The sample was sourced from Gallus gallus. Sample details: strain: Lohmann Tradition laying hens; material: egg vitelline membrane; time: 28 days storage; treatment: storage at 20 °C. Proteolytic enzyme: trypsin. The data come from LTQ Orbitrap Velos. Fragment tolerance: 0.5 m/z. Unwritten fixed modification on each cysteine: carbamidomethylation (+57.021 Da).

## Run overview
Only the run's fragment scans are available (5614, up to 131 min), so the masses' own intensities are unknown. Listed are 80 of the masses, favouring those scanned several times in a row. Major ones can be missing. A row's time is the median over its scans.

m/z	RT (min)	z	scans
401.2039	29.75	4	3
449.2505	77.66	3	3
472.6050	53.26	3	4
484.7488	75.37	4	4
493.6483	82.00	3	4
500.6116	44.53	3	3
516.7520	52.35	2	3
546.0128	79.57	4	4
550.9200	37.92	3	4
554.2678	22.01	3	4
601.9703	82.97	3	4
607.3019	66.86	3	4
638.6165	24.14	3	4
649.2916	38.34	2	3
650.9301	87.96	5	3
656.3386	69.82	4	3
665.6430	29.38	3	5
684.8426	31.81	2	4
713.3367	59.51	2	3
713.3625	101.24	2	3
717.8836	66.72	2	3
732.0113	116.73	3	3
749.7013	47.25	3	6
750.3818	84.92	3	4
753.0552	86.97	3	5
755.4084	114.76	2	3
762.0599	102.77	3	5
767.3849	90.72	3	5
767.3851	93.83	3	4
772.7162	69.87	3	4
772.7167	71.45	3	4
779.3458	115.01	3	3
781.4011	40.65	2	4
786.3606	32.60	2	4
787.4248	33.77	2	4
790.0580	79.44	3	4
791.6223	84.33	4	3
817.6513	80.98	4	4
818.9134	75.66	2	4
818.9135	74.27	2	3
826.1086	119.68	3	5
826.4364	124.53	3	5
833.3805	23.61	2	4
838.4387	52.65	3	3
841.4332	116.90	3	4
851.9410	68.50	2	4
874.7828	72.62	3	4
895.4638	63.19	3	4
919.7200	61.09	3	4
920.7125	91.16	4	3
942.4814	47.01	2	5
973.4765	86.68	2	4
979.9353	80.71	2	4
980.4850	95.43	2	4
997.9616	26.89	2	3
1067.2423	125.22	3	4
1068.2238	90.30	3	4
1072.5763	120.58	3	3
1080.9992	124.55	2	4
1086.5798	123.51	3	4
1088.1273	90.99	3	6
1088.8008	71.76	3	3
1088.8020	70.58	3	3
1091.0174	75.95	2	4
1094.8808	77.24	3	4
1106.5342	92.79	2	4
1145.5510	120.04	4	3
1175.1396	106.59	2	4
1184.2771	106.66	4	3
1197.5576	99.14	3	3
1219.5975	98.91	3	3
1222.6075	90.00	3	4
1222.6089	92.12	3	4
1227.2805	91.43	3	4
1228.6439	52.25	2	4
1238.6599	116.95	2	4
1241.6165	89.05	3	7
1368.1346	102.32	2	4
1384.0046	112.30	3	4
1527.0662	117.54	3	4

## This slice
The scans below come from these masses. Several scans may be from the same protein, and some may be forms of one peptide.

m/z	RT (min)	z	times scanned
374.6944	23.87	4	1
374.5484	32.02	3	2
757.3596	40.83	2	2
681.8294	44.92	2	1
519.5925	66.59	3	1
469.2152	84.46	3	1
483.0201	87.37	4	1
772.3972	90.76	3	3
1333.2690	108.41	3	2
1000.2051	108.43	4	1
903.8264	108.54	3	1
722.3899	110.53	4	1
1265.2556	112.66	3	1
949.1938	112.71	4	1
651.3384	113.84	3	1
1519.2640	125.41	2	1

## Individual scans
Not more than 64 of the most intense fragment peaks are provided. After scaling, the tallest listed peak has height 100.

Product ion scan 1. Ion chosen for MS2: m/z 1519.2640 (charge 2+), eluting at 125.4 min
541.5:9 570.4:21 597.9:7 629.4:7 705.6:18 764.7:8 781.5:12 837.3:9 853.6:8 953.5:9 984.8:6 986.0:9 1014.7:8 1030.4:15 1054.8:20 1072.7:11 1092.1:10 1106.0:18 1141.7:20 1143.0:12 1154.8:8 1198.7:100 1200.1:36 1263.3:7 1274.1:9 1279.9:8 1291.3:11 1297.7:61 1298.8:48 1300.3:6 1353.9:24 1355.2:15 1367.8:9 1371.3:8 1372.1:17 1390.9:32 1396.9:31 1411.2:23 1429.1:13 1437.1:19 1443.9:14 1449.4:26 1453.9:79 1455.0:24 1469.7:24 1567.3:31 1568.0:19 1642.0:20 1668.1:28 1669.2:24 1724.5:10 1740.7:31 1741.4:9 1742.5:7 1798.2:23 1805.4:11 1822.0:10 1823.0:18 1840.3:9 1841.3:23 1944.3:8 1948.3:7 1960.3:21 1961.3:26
Fragment ions: 1198.7 (y11); 1453.9 (y14); 1297.7 (y12); 1298.8 (y12 M+1); 1567.3 (y15); 1396.9 (y13); 1668.1 (y16); 1961.3 (y18 M+1); 1669.2 (y16 M+1); 1353.9 (b13-NH3); 1455.0 (y14 M+1); 1411.2 (y27++); 1960.3 (y18); 570.4 (b6); 1642.0 (b16); 1054.8 (y9); 1141.7 (y10); 1823.0 (b18-NH3); 1443.9 (a14); 781.5 (y6); 1291.3 (y24++); 1822.0 (b18-H2O); 1840.3 (b18); 764.7 (y6-NH3)
Proposed peptide: GCPAALPLANIYETLGVVGSATTQLYSDR, probability 90%

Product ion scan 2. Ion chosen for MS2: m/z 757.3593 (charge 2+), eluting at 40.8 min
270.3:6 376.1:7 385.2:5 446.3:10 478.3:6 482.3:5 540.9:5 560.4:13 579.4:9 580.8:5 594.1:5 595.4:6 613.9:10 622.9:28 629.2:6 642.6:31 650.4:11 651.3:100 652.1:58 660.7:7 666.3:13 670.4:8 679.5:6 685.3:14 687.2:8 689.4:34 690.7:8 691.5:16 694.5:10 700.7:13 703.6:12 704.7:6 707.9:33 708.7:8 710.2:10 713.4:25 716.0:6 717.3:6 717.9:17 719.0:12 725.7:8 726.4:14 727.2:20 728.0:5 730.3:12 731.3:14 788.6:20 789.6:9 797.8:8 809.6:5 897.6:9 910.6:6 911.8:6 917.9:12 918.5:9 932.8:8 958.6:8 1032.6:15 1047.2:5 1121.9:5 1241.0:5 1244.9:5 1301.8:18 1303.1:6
Fragment ions: 651.3 (y12++); 689.4 (y6); 707.9 (y13++); 642.6 (y12-H2O++); 622.9 (y11++); 788.6 (y7); 1301.8 (y12); 1032.6 (y9); 726.4 (b7); 560.4 (y5); 446.3 (y4); 789.6 (y7 M+1); 579.4 (b6-H2O); 270.3 (b3); 482.3 (b5)
Proposed peptide: VIGPDDEVENAEAR, probability 99%

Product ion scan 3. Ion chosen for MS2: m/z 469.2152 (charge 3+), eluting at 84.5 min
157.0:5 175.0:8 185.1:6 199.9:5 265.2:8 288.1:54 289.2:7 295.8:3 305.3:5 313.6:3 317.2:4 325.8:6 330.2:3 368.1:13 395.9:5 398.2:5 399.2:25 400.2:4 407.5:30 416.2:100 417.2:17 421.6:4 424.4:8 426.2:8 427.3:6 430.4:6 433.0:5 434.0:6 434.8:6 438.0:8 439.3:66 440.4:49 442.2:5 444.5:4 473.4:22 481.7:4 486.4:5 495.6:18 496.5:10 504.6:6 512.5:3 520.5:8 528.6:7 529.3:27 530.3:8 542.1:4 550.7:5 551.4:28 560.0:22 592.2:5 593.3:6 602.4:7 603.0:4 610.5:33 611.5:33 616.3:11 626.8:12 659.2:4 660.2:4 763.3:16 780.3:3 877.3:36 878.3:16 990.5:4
Fragment ions: 416.2 (y3); 439.3 (b7++); 288.1 (y2); 877.3 (b7); 529.3 (y4); 399.2 (y3-NH3); 560.0 (b9++); 495.6 (b8++); 417.2 (y3 M+1); 763.3 (b6); 878.3 (b7 M+1); 616.3 (b5 or b10++); 175.0 (y1); 530.3 (y4 M+1); 185.1 (b2); 398.2 (y3-H2O); 395.9 (y6++); 400.2 (y3-NH3 M+1); 990.5 (b8); 330.2 (b3-H2O)
Proposed peptide: SPYEDFNIQIR and an aluminium ion in place of three protons (+23.958 Da), position not fixed by the fragments, probability 90%

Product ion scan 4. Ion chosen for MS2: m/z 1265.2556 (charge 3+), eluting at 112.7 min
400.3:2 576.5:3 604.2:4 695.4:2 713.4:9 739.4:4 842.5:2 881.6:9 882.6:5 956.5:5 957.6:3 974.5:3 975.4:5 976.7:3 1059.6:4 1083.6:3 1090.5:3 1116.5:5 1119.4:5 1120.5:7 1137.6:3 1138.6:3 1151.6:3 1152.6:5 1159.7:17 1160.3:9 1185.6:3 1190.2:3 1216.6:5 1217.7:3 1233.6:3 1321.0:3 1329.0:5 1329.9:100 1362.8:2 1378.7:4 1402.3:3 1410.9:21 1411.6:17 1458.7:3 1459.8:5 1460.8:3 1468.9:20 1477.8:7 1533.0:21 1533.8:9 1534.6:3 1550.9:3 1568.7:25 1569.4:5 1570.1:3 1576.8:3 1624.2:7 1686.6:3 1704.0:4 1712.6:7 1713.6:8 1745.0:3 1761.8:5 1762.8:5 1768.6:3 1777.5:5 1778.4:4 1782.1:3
Fragment ions: 1568.7 (y27++); 1533.0 (y26++); 1410.9 (y24++); 1159.7 (y20++); 713.4 (b6-NH3); 881.6 (y15++); 1477.8 (y12); 1761.8 (y15); 975.4 (y8); 1762.8 (y15 M+1); 1119.4 (b9-H2O); 1378.7 (y11); 1059.6 (y18++); 974.5 (b8); 1090.5 (y9); 576.5 (y5); 1576.8 (y13)
Proposed peptide: QIECQAEDYPEISIEQVGQVVQCDVHYGLVCK, probability 99%

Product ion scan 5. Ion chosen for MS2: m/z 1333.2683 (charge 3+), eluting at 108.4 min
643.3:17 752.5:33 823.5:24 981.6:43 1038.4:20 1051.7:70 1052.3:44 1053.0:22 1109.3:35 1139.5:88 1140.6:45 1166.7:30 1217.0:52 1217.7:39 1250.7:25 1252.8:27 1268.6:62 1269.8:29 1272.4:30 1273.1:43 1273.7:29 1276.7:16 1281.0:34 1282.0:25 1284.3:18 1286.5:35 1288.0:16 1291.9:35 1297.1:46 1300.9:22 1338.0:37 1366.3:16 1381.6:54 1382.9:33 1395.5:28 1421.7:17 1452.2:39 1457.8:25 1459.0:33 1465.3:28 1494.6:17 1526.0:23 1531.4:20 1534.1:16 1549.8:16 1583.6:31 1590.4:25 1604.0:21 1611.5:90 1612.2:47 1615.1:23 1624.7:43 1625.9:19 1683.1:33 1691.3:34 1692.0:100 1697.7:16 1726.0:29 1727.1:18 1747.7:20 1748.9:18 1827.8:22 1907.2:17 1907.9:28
Fragment ions: 1611.5 (y30++); 1139.5 (y11); 1051.7 (y20++); 1268.6 (y12); 1381.6 (y13); 1217.0 (y23++); 1140.6 (y11 M+1); 1624.7 (y16); 981.6 (y9); 1452.2 (y27++); 1338.0 (y25++); 1109.3 (y21++); 1281.0 (y24++); 1691.3 (y31++); 1459.0 (b27++); 752.5 (y6); 1166.7 (y22++); 1726.0 (y17 or b33++); 1269.8 (y12 M+1); 1395.5 (y26++); 1250.7 (b23-H2O++ or y12-H2O); 823.5 (y7); 1526.0 (y28++); 1747.7 (y32++); 1625.9 (y16 M+1); 1907.2 (y35++); 1697.7 (b32++)
Proposed peptide: GQTCGLCGNFNDIQTDDFKTTSGVIEGTSAAFGNTWK, probability 99%

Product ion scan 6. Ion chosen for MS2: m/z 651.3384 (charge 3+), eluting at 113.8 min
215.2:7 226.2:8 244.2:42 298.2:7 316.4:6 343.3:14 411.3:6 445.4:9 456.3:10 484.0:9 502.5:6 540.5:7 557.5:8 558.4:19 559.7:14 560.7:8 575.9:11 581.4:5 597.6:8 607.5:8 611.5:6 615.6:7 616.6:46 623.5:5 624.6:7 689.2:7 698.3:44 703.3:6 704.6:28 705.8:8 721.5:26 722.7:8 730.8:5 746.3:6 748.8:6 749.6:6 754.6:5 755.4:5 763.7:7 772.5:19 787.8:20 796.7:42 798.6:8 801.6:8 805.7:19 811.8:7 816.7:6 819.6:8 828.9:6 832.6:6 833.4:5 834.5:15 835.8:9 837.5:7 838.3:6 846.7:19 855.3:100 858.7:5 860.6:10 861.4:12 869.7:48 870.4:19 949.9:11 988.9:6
Fragment ions: 855.3 (b15++); 869.7 (y15++); 616.6 (y11++); 698.3 (y12++); 244.2 (y2); 796.7 (b14-H2O++); 704.6 (y6); 721.5 (b6); 805.7 (b14++); 558.4 (b5); 834.5 (b7); 343.3 (y3); 860.6 (y15-H2O++); 456.3 (y4); 445.4 (b4); 557.5 (y5); 298.2 (b3-H2O); 215.2 (b2); 832.6 (y7); 502.5 (y9++); 316.4 (b3); 754.6 (y13++)
Proposed peptide: DVTELYLDGNQFTLVPK, probability 99%

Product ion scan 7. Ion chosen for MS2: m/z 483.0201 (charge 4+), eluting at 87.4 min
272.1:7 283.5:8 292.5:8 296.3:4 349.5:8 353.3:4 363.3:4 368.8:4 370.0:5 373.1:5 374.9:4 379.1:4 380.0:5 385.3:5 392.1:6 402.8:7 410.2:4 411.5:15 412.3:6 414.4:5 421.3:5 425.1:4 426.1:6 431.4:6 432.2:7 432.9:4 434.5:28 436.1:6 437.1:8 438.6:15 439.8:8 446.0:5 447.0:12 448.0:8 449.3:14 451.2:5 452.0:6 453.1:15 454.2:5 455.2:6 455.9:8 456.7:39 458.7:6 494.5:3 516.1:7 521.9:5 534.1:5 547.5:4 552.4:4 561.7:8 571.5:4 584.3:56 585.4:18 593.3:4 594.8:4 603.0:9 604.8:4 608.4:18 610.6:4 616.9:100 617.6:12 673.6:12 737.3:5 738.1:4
Fragment ions: 616.9 (b10++); 584.3 (y5); 585.4 (y5 M+1); 673.6 (b11++); 349.5 (y6++); 272.1 (y2); 385.3 (y3)
Proposed peptide: LYRLDLSENQIQAIPR, probability 95%

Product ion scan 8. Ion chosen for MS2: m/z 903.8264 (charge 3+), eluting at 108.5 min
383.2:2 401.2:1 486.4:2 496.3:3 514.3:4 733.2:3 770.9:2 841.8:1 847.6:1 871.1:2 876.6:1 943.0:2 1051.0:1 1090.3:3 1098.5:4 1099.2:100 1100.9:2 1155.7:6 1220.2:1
Fragment ions: 1098.5 (y19++); 514.3 (b5); 496.3 (b5-H2O); 1100.9 (y9); 401.2 (b4)
Proposed peptide: GLTEIPTNLPETITEIRLEQNSIK, probability 60%

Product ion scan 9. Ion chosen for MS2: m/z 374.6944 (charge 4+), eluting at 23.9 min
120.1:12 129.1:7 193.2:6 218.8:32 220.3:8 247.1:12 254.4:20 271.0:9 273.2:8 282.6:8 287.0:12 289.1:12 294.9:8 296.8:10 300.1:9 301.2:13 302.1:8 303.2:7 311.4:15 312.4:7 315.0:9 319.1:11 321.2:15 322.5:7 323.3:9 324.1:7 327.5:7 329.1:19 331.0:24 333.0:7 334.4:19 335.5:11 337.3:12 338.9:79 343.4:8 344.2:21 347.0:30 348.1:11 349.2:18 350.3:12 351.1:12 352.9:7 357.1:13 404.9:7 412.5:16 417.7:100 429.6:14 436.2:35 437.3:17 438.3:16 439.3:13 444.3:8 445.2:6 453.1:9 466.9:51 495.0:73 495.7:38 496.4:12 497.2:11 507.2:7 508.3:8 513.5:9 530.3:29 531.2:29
Fragment ions: -
Proposed peptide: none found

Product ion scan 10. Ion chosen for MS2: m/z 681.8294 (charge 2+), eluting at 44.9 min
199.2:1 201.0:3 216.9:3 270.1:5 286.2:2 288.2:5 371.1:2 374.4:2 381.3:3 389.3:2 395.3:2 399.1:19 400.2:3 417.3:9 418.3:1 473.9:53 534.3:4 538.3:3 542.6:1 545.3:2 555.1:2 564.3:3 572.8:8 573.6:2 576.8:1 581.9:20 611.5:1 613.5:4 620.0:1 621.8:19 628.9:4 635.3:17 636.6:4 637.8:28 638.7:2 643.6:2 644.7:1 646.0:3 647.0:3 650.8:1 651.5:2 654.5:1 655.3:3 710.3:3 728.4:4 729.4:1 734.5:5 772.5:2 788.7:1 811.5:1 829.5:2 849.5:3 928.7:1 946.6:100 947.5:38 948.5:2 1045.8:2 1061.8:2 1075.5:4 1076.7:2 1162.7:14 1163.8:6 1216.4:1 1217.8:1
Fragment ions: 946.6 (y8); 473.9 (y8++); 947.5 (y8 M+1); 581.9 (y10++); 399.1 (b4-H2O); 635.3 (y5); 1162.7 (y10); 417.3 (b4); 572.8 (y10-H2O++); 1163.8 (y10 M+1); 270.1 (b3-H2O); 734.5 (y6); 288.2 (b3); 534.3 (y4); 728.4 (b7); 849.5 (y7); 400.2 (b4-H2O M+1); 710.3 (b7-H2O); 538.3 (y9++); 374.4 (y3); 829.5 (b8); 729.4 (b7 M+1); 418.3 (b4 M+1)
Proposed peptide: SLSEPDVTCNIK, probability 99%

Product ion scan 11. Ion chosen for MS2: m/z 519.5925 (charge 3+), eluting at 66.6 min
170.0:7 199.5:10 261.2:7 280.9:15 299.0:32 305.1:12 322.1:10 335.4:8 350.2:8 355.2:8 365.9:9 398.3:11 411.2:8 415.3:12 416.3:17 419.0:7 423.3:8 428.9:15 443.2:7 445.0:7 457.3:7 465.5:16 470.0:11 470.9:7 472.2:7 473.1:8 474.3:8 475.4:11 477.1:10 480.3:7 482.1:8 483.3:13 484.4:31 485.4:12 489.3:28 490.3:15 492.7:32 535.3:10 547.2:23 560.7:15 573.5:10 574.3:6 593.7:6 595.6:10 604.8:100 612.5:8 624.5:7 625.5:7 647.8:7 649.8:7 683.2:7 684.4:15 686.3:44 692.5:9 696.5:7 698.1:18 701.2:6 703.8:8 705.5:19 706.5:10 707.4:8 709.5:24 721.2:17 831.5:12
Fragment ions: 604.8 (y10++); 686.3 (y11++); 709.5 (y6); 428.9 (y7++); 398.3 (y3); 350.2 (b2); 612.5 (y5); 355.2 (y6++); 261.2 (y2); 701.2 (b5)
Proposed peptide: WYDVHFPTLHNK, probability 99%

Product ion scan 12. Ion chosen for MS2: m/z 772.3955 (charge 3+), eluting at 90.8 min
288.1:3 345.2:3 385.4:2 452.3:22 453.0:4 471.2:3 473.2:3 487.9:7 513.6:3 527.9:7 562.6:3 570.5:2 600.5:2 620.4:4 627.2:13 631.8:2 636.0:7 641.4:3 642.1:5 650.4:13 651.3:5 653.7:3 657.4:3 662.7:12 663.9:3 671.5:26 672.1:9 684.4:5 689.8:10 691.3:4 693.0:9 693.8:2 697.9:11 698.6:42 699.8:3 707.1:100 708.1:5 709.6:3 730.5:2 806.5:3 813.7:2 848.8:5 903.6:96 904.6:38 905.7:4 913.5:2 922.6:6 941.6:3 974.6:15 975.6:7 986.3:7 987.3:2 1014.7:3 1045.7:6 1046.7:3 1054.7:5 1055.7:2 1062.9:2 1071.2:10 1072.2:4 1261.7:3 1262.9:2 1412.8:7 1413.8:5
Fragment ions: 707.1 (b13++); 903.6 (y8); 904.6 (y8 M+1); 671.5 (b12++ or a6); 452.3 (y8++); 974.6 (y9); 627.2 (b11-H2O++); 662.7 (b12-H2O++); 697.9 (b13-H2O++); 1071.2 (b20++ or y20-H2O++); 975.6 (y9 M+1); 487.9 (y9++); 636.0 (b11++); 986.3 (b18++); 1412.8 (b13); 527.9 (b9++); 1045.7 (y10); 1054.7 (b9); 1413.8 (b13 M+1); 620.4 (y5); 1046.7 (y10 M+1); 941.6 (b8); 1261.7 (y12); 345.2 (y3); 806.5 (y7); 1055.7 (b9 M+1); 385.4 (b3); 813.7 (b7)
Proposed peptide: RIDLSNNQISEAAPDAFQGLR, probability 99%

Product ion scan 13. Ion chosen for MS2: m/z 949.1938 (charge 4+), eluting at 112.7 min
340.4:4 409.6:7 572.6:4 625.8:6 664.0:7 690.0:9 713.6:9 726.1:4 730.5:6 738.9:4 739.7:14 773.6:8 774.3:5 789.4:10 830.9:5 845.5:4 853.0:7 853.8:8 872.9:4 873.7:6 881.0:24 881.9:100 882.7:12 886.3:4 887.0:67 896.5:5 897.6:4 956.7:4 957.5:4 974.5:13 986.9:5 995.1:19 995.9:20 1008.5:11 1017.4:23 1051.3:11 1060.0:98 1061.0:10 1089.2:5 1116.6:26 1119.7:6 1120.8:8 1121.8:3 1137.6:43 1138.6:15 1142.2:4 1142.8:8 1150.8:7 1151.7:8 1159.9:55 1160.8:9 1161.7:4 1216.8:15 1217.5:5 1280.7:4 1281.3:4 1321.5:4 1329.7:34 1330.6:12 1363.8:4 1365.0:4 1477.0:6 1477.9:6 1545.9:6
Same neutral mass as scan 4, at another charge and at about the same time. Recurring here: scan 4's b8, y12, y15++, y18++ and y20++.
Fragment ions: 881.9 (y15++); 1060.0 (y18++); 1159.9 (y20++); 1137.6 (b9); 1017.4 (b17++); 995.1 (y17++); 1138.6 (b9 M+1); 739.7 (y12++ or y6); 974.5 (b8); 789.4 (y13++); 690.0 (y11++); 664.0 (y17+++); 1477.9 (y12); 730.5 (b6); 1119.7 (b9-H2O); 1217.5 (b10-NH3); 1142.2 (y29+++); 1363.8 (b11); 1280.7 (y22++)
Proposed peptide: QIECQAEDYPEISIEQVGQVVQCDVHYGLVCK, probability 99%

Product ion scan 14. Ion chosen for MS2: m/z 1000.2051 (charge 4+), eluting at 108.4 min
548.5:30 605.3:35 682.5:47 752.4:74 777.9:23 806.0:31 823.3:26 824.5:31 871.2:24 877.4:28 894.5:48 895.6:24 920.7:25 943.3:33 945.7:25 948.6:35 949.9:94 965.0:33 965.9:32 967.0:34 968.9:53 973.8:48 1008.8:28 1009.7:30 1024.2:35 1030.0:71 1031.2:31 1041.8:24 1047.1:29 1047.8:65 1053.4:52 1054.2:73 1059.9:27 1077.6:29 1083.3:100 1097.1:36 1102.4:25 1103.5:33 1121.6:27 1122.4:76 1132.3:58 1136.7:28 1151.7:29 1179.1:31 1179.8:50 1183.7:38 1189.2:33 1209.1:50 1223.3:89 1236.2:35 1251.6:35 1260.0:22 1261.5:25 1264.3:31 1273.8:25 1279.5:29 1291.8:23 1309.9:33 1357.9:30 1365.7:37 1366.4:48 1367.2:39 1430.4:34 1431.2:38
Fragment ions: 752.4 (y6); 894.5 (y8); 1365.7 (b25++); 605.3 (y5); 1430.4 (b26++); 548.5 (b10++ or y4); 1077.6 (b19-H2O++ or b10-H2O); 877.4 (y8-NH3); 1121.6 (y11-H2O); 823.3 (y7); 895.6 (y8 M+1); 1260.0 (b23++)
Proposed peptide: GQTCGLCGNFNDIQTDDFKTTSGVIEGTSAAFGNTWK, probability 90%

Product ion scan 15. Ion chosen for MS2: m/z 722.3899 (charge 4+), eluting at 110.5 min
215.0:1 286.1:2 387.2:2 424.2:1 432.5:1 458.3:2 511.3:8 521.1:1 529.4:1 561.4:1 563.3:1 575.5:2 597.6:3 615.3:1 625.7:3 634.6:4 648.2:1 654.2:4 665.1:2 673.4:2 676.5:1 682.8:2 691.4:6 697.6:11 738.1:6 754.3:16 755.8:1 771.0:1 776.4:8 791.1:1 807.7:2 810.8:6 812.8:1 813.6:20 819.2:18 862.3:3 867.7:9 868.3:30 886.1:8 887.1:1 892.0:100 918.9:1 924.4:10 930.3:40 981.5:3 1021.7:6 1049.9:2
Fragment ions: 892.0 (y23+++); 930.3 (y24+++); 819.2 (b21+++ or y21+++); 754.3 (y13++); 697.6 (y12++); 924.4 (y16++); 867.7 (y15++); 810.8 (y14++); 634.6 (b11++); 981.5 (y17++); 597.6 (y10++)
Proposed peptide: VDAFQDLHNLNLLSLYDNKLQTIAK, probability 99%

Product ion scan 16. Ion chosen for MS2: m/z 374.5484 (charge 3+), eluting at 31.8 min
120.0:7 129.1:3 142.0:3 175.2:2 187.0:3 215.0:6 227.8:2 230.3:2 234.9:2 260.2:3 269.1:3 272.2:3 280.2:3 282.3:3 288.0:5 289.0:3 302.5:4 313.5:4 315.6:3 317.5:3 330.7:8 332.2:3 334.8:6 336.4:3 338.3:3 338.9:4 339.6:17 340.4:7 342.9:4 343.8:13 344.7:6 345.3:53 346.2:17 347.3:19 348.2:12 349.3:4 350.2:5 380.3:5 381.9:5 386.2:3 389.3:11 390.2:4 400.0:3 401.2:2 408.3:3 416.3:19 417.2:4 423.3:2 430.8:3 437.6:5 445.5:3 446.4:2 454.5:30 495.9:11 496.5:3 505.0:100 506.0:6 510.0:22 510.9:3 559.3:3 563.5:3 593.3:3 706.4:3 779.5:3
Fragment ions: 505.0 (y9++); 345.3 (y3); 454.5 (y8++); 416.3 (y4); 339.6 (y6++); 495.9 (y9-H2O++); 389.3 (b7++); 330.7 (y6-H2O++); 120.0 (imm F); 215.0 (b2); 417.2 (y4 M+1); 706.4 (b6); 559.3 (b5); 779.5 (y7); 175.2 (y1)
Proposed peptide: ITKTDFAGLR, probability 99%

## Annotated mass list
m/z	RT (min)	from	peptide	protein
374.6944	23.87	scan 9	unlabelled	-
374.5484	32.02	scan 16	ITKTDFAGLR	SLIT2
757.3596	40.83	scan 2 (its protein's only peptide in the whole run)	VIGPDDEVENAEAR	PLOD1 (rests on one peptide)
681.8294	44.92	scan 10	SLSEPDVTCNIK	MUC5ACL
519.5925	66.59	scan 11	WYDVHFPTLHNK	MUC5ACL
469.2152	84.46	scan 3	SPYEDFNIQIR + an aluminium ion in place of three protons (+23.958 Da) (site open)	MUC5ACL
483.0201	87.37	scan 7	LYRLDLSENQIQAIPR	SLIT2
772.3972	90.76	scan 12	RIDLSNNQISEAAPDAFQGLR	SLIT2
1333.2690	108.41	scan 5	GQTCGLCGNFNDIQTDDFKTTSGVIEGTSAAFGNTWK	MUC5ACL
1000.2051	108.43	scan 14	GQTCGLCGNFNDIQTDDFKTTSGVIEGTSAAFGNTWK	MUC5ACL
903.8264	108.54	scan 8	GLTEIPTNLPETITEIRLEQNSIK (uncertain)	SLIT2, if the peptide is right
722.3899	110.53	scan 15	VDAFQDLHNLNLLSLYDNKLQTIAK	SLIT2
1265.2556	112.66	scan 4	QIECQAEDYPEISIEQVGQVVQCDVHYGLVCK	MUC5ACL
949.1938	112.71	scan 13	QIECQAEDYPEISIEQVGQVVQCDVHYGLVCK	MUC5ACL
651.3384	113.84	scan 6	DVTELYLDGNQFTLVPK	SLIT2
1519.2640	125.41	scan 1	GCPAALPLANIYETLGVVGSATTQLYSDR	Transforming growth factor-beta-induced protein ig-h3 (O42390)

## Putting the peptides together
- Scans 3, 4, 5, 10, 11, 13 and 14: 5 peptides of VWFD domain-containing protein (MUC5ACL, A0A8V0ZNE4). These scans cover residues 115-125, 569-605, 727-738, 1537-1548 and 1946-1977 of its 2139 residues.
- Scans 6, 7, 12, 15 and 16: 5 peptides of Slit homolog 2 protein (SLIT2, A0A8V0Y6V4). These scans cover residues 69-78, 128-143, 331-351, 392-416 and 750-766 of its 1533 residues. Scan 8 may belong here too.